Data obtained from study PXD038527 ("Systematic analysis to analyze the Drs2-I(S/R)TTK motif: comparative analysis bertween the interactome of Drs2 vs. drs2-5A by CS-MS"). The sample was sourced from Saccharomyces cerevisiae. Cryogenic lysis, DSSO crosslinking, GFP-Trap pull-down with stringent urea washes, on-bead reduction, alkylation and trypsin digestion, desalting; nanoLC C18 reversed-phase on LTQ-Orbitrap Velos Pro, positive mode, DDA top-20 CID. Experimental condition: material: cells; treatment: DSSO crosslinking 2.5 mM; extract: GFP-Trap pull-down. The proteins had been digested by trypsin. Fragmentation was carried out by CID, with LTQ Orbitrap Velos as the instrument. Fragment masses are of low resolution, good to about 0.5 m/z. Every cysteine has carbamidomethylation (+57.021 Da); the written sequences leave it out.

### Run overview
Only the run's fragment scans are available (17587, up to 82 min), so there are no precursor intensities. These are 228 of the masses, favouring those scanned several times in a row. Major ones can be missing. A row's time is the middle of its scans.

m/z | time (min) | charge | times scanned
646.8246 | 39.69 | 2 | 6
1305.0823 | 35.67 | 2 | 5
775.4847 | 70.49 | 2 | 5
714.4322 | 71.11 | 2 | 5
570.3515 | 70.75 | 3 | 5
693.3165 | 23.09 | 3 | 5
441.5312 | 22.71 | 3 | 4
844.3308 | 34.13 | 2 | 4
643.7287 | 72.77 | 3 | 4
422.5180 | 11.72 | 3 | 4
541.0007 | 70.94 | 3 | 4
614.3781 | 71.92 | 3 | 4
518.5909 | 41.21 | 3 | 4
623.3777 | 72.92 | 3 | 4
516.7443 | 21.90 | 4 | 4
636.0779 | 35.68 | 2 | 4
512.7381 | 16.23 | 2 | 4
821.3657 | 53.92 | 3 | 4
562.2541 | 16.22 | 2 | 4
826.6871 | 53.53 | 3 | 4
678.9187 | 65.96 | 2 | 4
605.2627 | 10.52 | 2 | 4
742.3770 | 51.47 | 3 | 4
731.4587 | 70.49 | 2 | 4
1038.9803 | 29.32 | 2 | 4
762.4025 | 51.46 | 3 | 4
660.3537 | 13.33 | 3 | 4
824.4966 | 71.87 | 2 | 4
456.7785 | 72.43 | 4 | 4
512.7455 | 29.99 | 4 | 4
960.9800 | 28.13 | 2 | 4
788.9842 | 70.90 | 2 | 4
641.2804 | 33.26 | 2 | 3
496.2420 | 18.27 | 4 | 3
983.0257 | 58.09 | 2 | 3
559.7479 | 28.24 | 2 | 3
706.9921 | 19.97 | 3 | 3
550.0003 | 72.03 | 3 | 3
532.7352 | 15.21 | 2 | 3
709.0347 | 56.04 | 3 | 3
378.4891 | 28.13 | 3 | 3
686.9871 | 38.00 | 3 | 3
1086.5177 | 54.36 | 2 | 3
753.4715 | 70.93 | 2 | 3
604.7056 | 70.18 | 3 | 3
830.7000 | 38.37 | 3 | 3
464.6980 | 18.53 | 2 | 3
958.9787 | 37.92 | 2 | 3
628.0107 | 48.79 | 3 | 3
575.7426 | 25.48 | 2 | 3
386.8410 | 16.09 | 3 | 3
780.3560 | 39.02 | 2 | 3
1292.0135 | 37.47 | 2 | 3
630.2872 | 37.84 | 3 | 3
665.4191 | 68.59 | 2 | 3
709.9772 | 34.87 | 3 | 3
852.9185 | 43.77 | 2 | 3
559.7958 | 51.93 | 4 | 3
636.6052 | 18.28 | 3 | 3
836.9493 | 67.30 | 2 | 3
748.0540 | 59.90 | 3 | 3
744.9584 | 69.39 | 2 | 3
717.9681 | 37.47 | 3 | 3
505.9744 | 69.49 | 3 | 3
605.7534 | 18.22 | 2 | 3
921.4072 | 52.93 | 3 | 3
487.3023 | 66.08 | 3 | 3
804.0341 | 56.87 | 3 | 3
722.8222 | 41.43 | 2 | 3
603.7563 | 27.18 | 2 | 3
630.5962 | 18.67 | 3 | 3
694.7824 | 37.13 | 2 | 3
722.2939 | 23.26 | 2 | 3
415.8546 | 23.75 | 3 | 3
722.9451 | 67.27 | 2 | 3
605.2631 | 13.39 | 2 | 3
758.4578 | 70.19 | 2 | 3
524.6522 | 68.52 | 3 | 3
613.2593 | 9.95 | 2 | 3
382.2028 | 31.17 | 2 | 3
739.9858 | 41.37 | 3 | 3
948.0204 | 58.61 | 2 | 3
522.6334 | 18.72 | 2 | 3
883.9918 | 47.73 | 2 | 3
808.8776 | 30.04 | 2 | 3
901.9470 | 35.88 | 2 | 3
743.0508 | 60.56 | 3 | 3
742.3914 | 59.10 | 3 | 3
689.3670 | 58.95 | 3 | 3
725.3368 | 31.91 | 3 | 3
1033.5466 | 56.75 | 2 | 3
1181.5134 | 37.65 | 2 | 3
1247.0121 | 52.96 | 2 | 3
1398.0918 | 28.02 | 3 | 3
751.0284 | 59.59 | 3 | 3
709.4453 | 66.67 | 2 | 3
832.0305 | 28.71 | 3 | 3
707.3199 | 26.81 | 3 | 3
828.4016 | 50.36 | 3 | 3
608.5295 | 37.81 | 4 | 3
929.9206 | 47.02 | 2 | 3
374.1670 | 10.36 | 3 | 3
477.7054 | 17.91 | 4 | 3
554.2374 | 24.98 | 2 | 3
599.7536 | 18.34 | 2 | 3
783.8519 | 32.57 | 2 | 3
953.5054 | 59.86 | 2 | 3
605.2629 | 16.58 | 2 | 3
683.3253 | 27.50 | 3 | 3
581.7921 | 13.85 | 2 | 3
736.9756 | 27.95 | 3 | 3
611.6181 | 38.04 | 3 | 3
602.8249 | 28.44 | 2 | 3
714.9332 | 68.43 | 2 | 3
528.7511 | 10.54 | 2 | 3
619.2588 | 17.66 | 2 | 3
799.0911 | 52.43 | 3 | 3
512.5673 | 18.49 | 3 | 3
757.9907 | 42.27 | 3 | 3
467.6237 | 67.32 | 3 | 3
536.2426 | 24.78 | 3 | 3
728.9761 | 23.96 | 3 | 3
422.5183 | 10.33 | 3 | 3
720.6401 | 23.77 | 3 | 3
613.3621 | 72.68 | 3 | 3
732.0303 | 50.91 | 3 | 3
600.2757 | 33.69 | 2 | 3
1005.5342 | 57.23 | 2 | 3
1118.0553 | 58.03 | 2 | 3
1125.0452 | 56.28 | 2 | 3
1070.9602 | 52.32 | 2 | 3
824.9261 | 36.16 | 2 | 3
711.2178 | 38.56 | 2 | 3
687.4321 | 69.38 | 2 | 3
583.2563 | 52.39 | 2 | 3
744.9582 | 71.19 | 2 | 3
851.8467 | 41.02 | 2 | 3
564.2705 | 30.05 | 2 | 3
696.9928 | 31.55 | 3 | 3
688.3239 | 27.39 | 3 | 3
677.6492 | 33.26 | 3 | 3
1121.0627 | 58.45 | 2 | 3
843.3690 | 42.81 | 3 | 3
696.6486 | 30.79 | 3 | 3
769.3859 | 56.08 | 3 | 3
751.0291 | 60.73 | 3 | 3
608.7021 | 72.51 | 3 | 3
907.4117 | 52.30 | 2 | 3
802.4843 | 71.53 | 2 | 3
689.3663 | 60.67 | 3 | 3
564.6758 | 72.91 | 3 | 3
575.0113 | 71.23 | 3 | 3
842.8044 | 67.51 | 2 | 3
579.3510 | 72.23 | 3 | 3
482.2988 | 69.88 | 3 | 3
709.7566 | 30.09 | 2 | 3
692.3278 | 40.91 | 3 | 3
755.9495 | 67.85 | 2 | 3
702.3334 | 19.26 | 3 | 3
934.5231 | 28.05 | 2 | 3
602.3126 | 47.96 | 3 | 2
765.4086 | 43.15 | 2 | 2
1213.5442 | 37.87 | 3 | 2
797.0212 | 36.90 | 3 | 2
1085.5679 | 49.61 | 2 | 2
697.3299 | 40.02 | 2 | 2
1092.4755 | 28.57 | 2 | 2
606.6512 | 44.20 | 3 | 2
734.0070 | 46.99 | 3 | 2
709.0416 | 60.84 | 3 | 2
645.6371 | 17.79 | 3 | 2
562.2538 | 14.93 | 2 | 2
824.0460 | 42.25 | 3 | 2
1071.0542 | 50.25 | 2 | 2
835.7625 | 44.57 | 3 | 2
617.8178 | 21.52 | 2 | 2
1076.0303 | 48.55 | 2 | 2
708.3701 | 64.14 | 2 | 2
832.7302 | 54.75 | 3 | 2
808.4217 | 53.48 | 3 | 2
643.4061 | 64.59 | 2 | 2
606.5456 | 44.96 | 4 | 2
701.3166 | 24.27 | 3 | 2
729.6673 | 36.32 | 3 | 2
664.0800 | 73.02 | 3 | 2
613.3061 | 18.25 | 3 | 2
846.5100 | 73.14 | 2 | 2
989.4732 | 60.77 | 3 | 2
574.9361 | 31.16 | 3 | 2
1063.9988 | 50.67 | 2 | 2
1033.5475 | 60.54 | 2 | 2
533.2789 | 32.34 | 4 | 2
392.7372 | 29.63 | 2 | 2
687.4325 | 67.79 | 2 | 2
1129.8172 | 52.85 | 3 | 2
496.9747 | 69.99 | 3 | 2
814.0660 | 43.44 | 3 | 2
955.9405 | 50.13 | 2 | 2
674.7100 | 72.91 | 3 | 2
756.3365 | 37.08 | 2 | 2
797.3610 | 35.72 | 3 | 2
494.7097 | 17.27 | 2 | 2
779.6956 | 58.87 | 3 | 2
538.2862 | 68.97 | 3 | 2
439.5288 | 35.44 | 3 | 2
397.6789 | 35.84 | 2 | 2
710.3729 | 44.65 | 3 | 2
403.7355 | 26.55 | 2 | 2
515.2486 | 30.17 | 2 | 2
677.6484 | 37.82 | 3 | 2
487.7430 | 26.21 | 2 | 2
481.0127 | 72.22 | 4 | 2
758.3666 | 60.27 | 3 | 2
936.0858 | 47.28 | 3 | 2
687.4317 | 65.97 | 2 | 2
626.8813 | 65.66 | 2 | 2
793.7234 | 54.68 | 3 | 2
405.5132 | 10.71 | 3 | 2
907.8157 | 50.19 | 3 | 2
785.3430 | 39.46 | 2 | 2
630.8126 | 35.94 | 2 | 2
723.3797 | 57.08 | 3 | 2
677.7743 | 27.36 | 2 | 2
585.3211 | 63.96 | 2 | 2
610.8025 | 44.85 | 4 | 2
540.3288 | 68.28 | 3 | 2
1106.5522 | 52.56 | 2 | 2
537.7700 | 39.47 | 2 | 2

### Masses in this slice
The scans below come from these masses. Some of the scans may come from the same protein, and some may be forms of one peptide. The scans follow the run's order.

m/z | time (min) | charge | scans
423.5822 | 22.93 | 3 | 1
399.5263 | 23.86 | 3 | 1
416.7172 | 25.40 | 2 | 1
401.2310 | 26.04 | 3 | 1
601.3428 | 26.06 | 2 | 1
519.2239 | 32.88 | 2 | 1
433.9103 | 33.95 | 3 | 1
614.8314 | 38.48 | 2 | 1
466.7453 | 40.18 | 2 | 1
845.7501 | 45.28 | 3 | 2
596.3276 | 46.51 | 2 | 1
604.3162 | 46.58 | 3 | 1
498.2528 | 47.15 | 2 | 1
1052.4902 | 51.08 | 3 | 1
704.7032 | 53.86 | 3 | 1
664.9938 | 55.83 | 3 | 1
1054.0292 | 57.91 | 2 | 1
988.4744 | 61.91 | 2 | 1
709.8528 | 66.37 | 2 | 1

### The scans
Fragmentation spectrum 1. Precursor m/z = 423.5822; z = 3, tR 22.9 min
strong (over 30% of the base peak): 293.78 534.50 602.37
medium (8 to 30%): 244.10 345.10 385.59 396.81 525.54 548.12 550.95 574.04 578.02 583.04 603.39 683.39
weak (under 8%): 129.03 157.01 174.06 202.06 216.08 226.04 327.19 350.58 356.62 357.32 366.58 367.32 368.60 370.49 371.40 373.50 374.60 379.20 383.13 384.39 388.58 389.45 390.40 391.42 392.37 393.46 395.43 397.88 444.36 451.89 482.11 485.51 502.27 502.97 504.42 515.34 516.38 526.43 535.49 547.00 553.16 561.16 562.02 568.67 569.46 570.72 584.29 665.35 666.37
Peak assignments: y9 2+ = 534.50, y5 2+ = 293.78, y9-H2O 2+ = 525.54, y10 2+ = 578.02, y3 = 345.10, y10 3+ = 385.59, b6 = 683.39, b2 = 202.06
Shortlist:
1. NSPIRDIKPTK: 98%
Protein: Recyclin-1 (RCY1, P39531)

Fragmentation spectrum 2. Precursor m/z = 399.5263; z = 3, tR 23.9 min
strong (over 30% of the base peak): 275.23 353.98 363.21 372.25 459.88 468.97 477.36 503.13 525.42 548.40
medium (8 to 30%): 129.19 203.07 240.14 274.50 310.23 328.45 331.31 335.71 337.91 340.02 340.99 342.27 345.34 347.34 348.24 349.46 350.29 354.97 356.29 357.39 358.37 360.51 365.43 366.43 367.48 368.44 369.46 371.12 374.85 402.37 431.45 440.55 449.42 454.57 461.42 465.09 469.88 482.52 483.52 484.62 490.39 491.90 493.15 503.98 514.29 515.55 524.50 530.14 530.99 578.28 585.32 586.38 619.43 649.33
Peak assignments: y9 2+ = 459.88, y5 = 548.40, y2 = 275.23, y4 = 477.36, y10 2+ = 525.42, y6 2+ = 310.23, b6 = 649.33, y1-H2O = 129.19, y6 = 619.43, b5 = 578.28, y8 2+ = 402.37
Shortlist:
1. M(ox)MDALAASDKK: 85%
2. MM(ox)DALAASDKK: 10%
The site of the modification is ambiguous.
Protein: Rho-GTPase-activating protein RGD2 (RGD2, P43556)

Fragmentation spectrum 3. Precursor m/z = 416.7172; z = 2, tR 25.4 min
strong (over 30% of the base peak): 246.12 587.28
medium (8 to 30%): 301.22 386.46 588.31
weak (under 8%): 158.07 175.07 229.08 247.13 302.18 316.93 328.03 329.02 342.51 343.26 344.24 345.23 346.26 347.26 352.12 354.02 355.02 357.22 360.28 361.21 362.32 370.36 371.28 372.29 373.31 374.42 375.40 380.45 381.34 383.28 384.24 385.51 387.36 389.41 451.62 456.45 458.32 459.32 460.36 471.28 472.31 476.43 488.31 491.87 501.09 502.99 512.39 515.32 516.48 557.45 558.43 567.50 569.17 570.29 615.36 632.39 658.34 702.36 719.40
Peak assignments: b5 = 587.28, y2 = 246.12, b5 iso1 = 588.31, y1 = 175.07, b4 = 458.32, a3 = 343.26, b3 = 371.28, b6 = 658.34, y3-H2O = 357.22, y1-NH3 = 158.07
Shortlist:
1. DRVSEAR: 80%
Protein: BNI1-related protein 1 (BNR1, P40450), if the peptide is right

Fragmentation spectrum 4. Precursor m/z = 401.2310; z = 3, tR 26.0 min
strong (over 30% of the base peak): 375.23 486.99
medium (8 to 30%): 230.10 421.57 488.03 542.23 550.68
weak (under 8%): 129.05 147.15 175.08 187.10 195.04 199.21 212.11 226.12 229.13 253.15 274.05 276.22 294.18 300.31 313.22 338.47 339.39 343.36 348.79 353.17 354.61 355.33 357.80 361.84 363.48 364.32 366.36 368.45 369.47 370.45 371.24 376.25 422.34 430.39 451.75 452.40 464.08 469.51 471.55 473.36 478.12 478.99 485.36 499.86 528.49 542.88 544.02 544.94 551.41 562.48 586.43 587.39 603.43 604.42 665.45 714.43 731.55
Peak assignments: y8 2+ = 486.99, y3 = 375.23, y9-H2O 2+ or y9-NH3 2+ = 542.23, y9 2+ = 550.68, b2 = 230.10, y7-H2O 2+ = 421.57, y6 2+ = 366.36, y5 = 603.43, y6 = 731.55, y7 2+ = 430.39, b3 = 343.36, y3 iso1 = 376.25, b6 = 714.43, b2-H2O = 212.11, y5 iso1 = 604.42
Shortlist:
1. TQLQKDIVEK: 99%
Protein: S-adenosylmethionine synthase 2 (SAM2, P19358)

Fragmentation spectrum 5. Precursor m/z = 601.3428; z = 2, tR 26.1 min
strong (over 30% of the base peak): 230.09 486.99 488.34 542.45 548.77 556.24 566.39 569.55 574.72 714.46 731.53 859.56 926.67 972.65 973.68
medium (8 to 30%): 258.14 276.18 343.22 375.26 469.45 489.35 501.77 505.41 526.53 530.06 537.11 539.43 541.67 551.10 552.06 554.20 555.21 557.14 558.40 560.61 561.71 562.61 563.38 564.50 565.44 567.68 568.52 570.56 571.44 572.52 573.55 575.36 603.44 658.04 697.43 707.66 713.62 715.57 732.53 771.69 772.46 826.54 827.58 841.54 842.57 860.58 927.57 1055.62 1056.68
The same neutral mass as scan 4, at another charge and at about the same time. The peaks in common include that scan's b2, b3, b6, y3, y5, y6, y8 2+ and y9 2+.
Peak assignments: y8 = 972.65, y8 2+ = 486.99, y6 = 731.53, y4 = 488.34, y8 iso1 = 973.68, y7 = 859.56, b6 = 714.46, b8 = 926.67, b2 = 230.09, y7-NH3 = 842.57, b7 = 827.58, y6 iso1 = 732.53, b9 = 1055.62, y7 iso1 = 860.58, b3 = 343.22, y2 = 276.18, b6 iso1 = 715.57, y3 = 375.26, b8 iso1 = 927.57, y4 iso1 = 489.35, b6-NH3 = 697.43, y5 = 603.44, y9 2+ = 551.10, b9 iso1 = 1056.68, y7-H2O = 841.54
Shortlist:
1. TQLQKDIVEK: 99%
Protein: S-adenosylmethionine synthase 2 (SAM2, P19358)

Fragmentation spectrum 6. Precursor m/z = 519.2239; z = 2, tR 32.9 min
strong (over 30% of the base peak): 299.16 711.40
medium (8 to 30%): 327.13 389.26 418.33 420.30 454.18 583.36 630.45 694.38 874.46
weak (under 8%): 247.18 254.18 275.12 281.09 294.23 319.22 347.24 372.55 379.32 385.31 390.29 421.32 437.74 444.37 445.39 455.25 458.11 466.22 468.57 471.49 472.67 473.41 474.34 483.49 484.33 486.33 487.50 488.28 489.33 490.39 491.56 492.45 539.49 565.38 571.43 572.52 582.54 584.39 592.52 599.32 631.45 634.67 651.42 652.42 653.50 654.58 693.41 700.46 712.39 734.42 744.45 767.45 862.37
Peak assignments: y5 = 711.40, a2 = 299.16, y4 = 583.36, b2 = 327.13, y5-NH3 = 694.38, y6 = 874.46, y3 = 454.18, y5-H2O = 693.41, y5 iso1 = 712.39, b5 = 744.45, y4-H2O = 565.38, y2 = 294.23
Shortlist:
1. YYQECFK: 99%
Protein: Rho-GTPase-activating protein RGD2 (RGD2, P43556)

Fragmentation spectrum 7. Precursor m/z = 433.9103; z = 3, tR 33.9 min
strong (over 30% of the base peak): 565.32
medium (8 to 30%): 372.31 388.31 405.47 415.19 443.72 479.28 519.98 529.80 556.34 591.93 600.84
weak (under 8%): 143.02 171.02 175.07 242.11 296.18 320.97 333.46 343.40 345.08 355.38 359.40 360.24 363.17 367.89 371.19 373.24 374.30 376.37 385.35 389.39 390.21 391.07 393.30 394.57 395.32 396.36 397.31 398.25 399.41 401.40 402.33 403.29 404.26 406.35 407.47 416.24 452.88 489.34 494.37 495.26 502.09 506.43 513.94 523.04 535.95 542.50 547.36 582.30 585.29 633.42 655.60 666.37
Peak assignments: y11 2+ = 565.32, y12 2+ = 600.84, y10 2+ = 529.80, y11-H2O 2+ = 556.34, y9 2+ = 479.28, y7 2+ = 415.19, y12-H2O 2+ = 591.93, y8 2+ = 443.72, b2 = 171.02, y1 = 175.07, b3 = 242.11, y6 = 666.37
Shortlist:
1. VAATAGYGAHIIR: 99%
Protein: L-threo-3-hydroxyaspartate ammonia-lyase (SRY1, P36007)

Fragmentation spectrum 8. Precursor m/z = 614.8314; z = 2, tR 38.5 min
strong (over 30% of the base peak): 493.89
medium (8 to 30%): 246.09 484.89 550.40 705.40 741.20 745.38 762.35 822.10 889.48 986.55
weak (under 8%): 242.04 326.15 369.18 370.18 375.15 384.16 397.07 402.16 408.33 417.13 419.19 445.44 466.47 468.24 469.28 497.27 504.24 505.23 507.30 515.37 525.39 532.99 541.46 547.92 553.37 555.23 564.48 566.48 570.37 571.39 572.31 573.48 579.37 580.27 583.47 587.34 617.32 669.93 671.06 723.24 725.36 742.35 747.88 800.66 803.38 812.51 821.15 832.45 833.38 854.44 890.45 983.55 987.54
Peak assignments: y9 2+ = 493.89, y9 = 986.55, y9-H2O 2+ = 484.89, y10 2+ = 550.40, y2 = 246.09, y8 = 889.48, y6 = 745.38, y9 iso1 = 987.54, y5 = 617.32, y4 = 504.24, b7 = 725.36, b9 = 983.55, y7 = 832.45, b8 = 854.44, y3 = 375.15, a4 = 369.18, y8 iso1 = 890.45
Shortlist:
1. (ac)-SLPGSKLEEAR: 99%
Protein: 26S proteasome regulatory subunit RPN6 (RPN6, Q12377)

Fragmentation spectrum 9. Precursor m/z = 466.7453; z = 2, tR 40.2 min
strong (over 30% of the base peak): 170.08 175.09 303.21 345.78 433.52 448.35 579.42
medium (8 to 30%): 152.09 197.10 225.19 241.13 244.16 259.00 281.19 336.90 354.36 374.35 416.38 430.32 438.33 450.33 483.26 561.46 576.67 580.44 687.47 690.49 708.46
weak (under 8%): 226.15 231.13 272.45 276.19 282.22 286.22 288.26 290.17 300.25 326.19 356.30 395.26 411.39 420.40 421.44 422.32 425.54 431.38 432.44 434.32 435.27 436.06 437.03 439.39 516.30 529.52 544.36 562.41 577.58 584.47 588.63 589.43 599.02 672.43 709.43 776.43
Peak assignments: y4 = 579.42, y5-H2O 2+ = 345.78, y1 = 175.09, y2 = 303.21, b3 = 354.36, a2 = 197.10, y5 = 708.46, b2 = 225.19, y4-H2O = 561.46, y5-H2O = 690.49, b4 = 483.26, y4 iso1 = 580.44, y3 = 450.33, a3 = 326.19, y2-NH3 = 286.22, y5 iso1 = 709.43, y4 2+ = 290.17
Shortlist:
1. (pyro)-QLEEFKR: 99%
Protein: Rho-GTPase-activating protein RGD2 (RGD2, P43556)

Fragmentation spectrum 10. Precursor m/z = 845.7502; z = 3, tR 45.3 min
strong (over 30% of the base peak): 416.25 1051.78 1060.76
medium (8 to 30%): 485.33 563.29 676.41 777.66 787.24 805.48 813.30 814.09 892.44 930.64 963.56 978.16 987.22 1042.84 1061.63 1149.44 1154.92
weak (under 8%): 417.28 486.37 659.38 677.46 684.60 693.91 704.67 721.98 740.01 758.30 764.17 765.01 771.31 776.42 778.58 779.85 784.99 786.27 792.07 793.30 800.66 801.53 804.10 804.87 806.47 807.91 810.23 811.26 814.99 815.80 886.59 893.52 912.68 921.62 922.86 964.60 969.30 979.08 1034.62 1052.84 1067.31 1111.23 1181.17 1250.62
Peak assignments: none made
Shortlist: unknown

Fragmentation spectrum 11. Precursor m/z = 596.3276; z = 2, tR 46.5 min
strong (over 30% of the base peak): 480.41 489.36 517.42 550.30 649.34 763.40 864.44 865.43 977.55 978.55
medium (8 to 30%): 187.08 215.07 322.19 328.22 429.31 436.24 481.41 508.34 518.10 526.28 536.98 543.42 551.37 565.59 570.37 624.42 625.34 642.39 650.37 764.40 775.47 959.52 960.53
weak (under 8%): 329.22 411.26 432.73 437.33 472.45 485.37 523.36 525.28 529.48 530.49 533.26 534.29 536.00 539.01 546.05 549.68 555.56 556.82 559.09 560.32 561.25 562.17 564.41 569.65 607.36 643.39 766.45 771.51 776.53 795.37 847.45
Peak assignments: y7 = 864.44, y4 = 550.30, y8 2+ = 489.36, y6 = 763.40, y8-H2O 2+ = 480.41, y8 = 977.55, y5 = 649.34, y7 iso1 = 865.43, y8 iso1 = 978.55, a2 = 187.08, b2 = 215.07, y4 iso1 = 551.37, y6 iso1 = 764.40, b6 = 642.39, y2 = 322.19, b3 = 328.22, b6-NH3 = 625.34, y3 = 436.24, y8-H2O = 959.52, b4 = 429.31, b6-H2O = 624.42, b5-NH3 = 526.28, y5 iso1 = 650.37, b5 = 543.42, y9-H2O 2+ = 536.98, y7 2+ = 432.73, b5-H2O = 525.28, b4-H2O = 411.26, y7-NH3 = 847.45, y3 iso1 = 437.33, y4-NH3 = 533.26, b6 iso1 = 643.39
Shortlist:
1. TLLTNVNNFR: 99%
Protein: Rho-GTPase-activating protein RGD2 (RGD2, P43556)

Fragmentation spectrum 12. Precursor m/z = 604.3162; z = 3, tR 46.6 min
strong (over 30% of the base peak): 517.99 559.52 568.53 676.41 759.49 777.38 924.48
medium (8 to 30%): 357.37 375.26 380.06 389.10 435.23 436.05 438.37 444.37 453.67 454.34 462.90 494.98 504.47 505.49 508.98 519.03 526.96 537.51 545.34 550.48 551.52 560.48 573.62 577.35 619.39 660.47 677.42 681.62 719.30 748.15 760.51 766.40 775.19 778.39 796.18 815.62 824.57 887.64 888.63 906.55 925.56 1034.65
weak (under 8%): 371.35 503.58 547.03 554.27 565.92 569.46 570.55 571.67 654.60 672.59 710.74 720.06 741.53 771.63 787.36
Peak assignments: y6 = 676.41, y7 = 777.38, b10 2+ = 568.53, b9 2+ = 517.99, b10-H2O 2+ = 559.52, b7 = 759.49, y8 = 924.48, b9-H2O 2+ = 508.98, y6 iso1 = 677.42, y8 2+ = 462.90, b8 = 887.64, y5 = 619.39, y4 = 504.47, b8 2+ = 444.37, b7 iso1 = 760.51, y7 iso1 = 778.39, y9 2+ = 526.96, y8 iso1 = 925.56, y14 2+ = 796.18, b8 iso1 = 888.63, y15 2+ = 824.57, y3 = 375.26, b6 = 660.47, y12 2+ = 681.62, b9 = 1034.65, y4 iso1 = 505.49, y12-H2O 2+ = 672.59, b7-H2O = 741.53, b12 2+ = 654.60
Shortlist:
1. YGTKPLVQFTGDELSR: 99%
Protein: Uncharacterized protein YMR209C (YMR209C, Q03648)

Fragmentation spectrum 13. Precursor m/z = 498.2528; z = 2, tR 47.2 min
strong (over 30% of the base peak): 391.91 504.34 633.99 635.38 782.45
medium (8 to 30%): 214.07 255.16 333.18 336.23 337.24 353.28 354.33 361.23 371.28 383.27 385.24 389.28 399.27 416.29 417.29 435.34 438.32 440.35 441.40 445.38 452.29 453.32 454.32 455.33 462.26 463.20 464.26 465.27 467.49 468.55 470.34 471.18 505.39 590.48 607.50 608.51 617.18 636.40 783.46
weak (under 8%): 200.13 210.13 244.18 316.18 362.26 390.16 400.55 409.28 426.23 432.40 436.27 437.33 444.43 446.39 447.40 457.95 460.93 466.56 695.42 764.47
Peak assignments: y6 = 782.45, y5 = 635.38, y4 = 504.34, y6 2+ = 391.91, y6 iso1 = 783.46, y7 2+ = 441.40, y5 iso1 = 636.40, b3 = 214.07, b4 = 361.23, y3 = 389.28, y3-H2O = 371.28, y4 iso1 = 505.39, y6-H2O = 764.47
Shortlist:
1. GGVFMDTLR: 99%
Protein: DnaJ-like protein 1 (DJP1, P40564)

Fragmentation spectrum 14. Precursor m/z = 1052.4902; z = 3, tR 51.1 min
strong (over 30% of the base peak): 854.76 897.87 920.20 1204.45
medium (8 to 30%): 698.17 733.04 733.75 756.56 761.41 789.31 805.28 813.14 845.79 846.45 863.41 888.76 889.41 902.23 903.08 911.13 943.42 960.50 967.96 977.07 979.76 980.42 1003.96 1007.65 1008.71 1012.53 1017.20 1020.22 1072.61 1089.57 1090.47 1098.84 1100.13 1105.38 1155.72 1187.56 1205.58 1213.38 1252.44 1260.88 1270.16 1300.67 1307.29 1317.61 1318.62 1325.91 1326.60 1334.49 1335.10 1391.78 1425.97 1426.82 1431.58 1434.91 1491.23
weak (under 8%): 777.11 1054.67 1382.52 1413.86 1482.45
Peak assignments: y10 = 1204.45, b16 2+ = 920.20, b15-H2O 2+ or b15-NH3 2+ = 854.76, y11 = 1317.61, b14 2+ = 813.14, b22 2+ = 1270.16, b25 2+ = 1434.91, b26 2+ = 1491.23, y10 iso1 = 1205.58, y8 = 960.50, b13 2+ = 756.56, y9 = 1089.57, b19 2+ = 1098.84, b15 2+ or b8-H2O = 863.41, y7 = 846.45, b20 2+ = 1155.72, b21 2+ = 1213.38, y11 iso1 = 1318.62, b26-H2O 2+ = 1482.45, y12-NH3 = 1413.86, b12 = 1382.52
Shortlist:
1. MGLQQVHSNEEEEITLLDENDNQNSLR: 99%
Protein: Recyclin-1 (RCY1, P39531)

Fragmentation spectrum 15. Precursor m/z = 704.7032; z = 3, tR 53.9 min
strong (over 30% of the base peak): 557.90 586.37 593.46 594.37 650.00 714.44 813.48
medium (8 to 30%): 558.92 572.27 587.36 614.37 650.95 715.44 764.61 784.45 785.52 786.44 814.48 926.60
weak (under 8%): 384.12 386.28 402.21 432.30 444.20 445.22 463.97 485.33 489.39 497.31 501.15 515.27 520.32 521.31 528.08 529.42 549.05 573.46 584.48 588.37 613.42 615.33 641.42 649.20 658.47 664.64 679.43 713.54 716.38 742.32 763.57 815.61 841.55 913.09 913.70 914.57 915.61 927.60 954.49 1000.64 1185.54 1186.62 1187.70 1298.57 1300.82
Peak assignments: none made
Shortlist: no confident match

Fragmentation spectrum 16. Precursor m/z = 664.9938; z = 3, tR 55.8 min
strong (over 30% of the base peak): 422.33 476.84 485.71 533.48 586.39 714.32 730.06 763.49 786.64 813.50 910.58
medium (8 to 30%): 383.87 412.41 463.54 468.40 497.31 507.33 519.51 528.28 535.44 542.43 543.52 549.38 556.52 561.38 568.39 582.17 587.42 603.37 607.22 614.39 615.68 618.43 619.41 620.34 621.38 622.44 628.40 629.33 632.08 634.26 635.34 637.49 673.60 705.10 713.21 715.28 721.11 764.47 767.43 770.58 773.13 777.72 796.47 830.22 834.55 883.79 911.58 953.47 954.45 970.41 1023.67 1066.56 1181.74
Peak assignments: y8 = 910.58, y7 = 763.49, b8-H2O 2+ = 476.84, b13 2+ = 786.64, b9-H2O 2+ = 533.48, b8 2+ = 485.71, y4 = 422.33, b12 2+ = 730.06, b9 2+ = 542.43, y8 iso1 = 911.58, y5 = 535.44, b8 = 970.41, y9 = 1023.67, b11 2+ = 673.60, y7 iso1 = 764.47, b14 2+ = 830.22, b6-NH3 = 767.43
Shortlist:
1. QQFHNEGEIFDILSTSK: 90%
Protein: Rho-GTPase-activating protein RGD2 (RGD2, P43556)

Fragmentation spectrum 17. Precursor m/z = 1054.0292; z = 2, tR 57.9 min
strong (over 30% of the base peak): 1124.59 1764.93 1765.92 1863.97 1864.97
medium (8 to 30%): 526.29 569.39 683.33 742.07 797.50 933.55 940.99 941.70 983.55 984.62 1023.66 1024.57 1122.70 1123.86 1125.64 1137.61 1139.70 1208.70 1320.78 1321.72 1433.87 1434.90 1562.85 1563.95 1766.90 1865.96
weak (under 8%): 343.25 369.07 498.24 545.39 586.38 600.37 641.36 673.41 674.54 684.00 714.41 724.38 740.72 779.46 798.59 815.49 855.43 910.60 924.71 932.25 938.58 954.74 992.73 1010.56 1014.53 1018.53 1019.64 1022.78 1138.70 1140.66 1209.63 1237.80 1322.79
Peak assignments: b16 = 1863.97, b16 iso1 = 1864.97, b15 = 1764.93, b15 iso1 = 1765.92, b9 = 1124.59, b9 iso1 = 1125.64, b13 = 1562.85, y9 = 983.55, b11 iso1 = 1321.72, b11 = 1320.78, b13 iso1 = 1563.95, y12 2+ = 683.33, y10-NH3 = 1122.70, b12 = 1433.87, b12 iso1 = 1434.90, y9 iso1 = 984.62, y10 = 1139.70, y10-NH3 iso1 = 1123.86, b4 = 498.24, b7 = 855.43, y5 = 545.39, b6-H2O = 724.38, y10 iso1 = 1140.66, a6 = 714.41, b3 = 369.07, y3 = 343.25
Shortlist:
1. (pyro)-QEQEEDLLRPVLESDVPK: 99%
Protein: Ubiquitin carboxyl-terminal hydrolase 15 (UBP15, P50101)

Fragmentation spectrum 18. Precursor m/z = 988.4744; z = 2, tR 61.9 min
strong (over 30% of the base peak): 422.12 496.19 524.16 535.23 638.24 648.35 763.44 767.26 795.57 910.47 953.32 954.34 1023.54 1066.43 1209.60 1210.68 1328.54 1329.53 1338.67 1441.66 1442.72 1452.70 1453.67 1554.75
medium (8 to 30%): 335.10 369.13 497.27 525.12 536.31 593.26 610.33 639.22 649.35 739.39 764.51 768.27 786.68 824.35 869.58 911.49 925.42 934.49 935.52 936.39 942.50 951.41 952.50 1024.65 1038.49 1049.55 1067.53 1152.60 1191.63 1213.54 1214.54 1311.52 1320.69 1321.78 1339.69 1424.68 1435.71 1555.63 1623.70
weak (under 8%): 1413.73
Against scan 16, this peptide measures about 17.03 Da lighter. The peaks in common include scan 16's y4, y5, y7, y8 and y9. Moved by the same mass: that scan's b8 to 953.32.
Peak assignments: b8 = 953.32, b11 = 1328.54, y11 = 1209.60, b9 = 1066.43, y13 = 1452.70, b6 = 767.26, b5 = 638.24, y8 = 910.47, b11 iso1 = 1329.53, y6 = 648.35, y12 = 1338.67, y11 iso1 = 1210.68, b12 = 1441.66, y13 iso1 = 1453.67, y14 2+ = 795.57, y9 = 1023.54, b4 = 524.16, b13 = 1554.75, a4 = 496.19, y4 = 422.12, y5 = 535.23, b8 iso1 = 954.34, y7 = 763.44, b12 iso1 = 1442.72, b9 iso1 = 1067.53, b10 = 1213.54, b13 iso1 = 1555.63, y8 iso1 = 911.49, y12 iso1 = 1339.69, b7 = 824.35, b6 iso1 = 768.27, b11-NH3 = 1311.52, y12-H2O = 1320.69, b5 iso1 = 639.22, b10 iso1 = 1214.54, y9 iso1 = 1024.65, y10 = 1152.60, b8-NH3 = 936.39, y6 iso1 = 649.35, a5 = 610.33, y3 = 335.10, y7 iso1 = 764.51, y12-H2O iso1 = 1321.78, y5 iso1 = 536.31, a6 = 739.39, b14-H2O = 1623.70, y11-H2O = 1191.63, b3-H2O = 369.13, y13-NH3 = 1435.71, b4 iso1 = 525.12, b12-NH3 = 1424.68, a12 = 1413.73
Shortlist:
1. (pyro)-QQFHNEGEIFDILSTSK: 99%
Protein: Rho-GTPase-activating protein RGD2 (RGD2, P43556)

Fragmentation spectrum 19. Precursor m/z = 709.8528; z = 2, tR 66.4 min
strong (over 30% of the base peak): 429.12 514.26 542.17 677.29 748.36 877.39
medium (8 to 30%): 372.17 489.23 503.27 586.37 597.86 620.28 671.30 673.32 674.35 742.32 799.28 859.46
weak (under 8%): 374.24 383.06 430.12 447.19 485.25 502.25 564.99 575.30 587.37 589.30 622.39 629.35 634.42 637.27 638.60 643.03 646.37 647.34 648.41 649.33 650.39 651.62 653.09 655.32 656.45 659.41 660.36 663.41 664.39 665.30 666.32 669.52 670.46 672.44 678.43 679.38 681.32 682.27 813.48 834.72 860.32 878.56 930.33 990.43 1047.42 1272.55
Peak assignments: y8 = 877.39, y6 = 677.29, y7 = 748.36, b5 = 542.17, b4 = 429.12, a5 = 514.26, b6 = 671.30, y11 2+ = 597.86, y4 = 489.23, b7 = 742.32, b8 = 799.28, b3 = 372.17, y5 = 620.28, b12 = 1272.55, b9 = 930.33, y10 = 1047.42, y6 iso1 = 678.43, y9 = 990.43, y3 = 374.24, b6 iso1 = 672.44, y8 iso1 = 878.56, b4 iso1 = 430.12
Shortlist:
1. (pyro)-QLFGIEAGMDNLK: 99%
Protein: Rho-GTPase-activating protein RGD2 (RGD2, P43556)

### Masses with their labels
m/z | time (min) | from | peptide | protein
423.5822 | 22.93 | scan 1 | NSPIRDIKPTK | RCY1
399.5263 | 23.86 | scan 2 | M(ox)MDALAASDKK (site uncertain) | RGD2
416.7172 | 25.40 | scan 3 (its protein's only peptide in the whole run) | DRVSEAR (uncertain) | BNR1, if the peptide is right (rests on one peptide)
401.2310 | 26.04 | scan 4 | TQLQKDIVEK | SAM2
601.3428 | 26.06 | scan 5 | TQLQKDIVEK | SAM2
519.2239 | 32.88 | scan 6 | YYQECFK | RGD2
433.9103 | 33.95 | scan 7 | VAATAGYGAHIIR | SRY1
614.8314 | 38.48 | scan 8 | (ac)-SLPGSKLEEAR | RPN6
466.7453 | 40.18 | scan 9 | (pyro)-QLEEFKR | RGD2
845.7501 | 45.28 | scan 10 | no label | -
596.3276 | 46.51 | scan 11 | TLLTNVNNFR | RGD2
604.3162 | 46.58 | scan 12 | YGTKPLVQFTGDELSR | YMR209C
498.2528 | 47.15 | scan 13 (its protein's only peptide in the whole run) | GGVFMDTLR | DJP1 (rests on one peptide)
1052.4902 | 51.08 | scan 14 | MGLQQVHSNEEEEITLLDENDNQNSLR | RCY1
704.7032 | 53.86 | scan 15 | no label | -
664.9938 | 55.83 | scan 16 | QQFHNEGEIFDILSTSK | RGD2
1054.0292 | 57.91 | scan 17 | (pyro)-QEQEEDLLRPVLESDVPK | UBP15
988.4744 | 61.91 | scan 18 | (pyro)-QQFHNEGEIFDILSTSK | RGD2
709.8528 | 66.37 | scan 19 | (pyro)-QLFGIEAGMDNLK | RGD2

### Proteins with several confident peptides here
- Scans 1 and 14: 2 peptides of Recyclin-1 (RCY1, P39531). These scans cover residues 53-79 and 678-688 of its 840 residues.
- Scans 2, 6, 9, 11, 16, 18 and 19: 6 peptides of Rho-GTPase-activating protein RGD2 (RGD2, P43556). These scans cover residues 51-63, 125-134, 153-159, 357-374 and 535-551 of its 714 residues.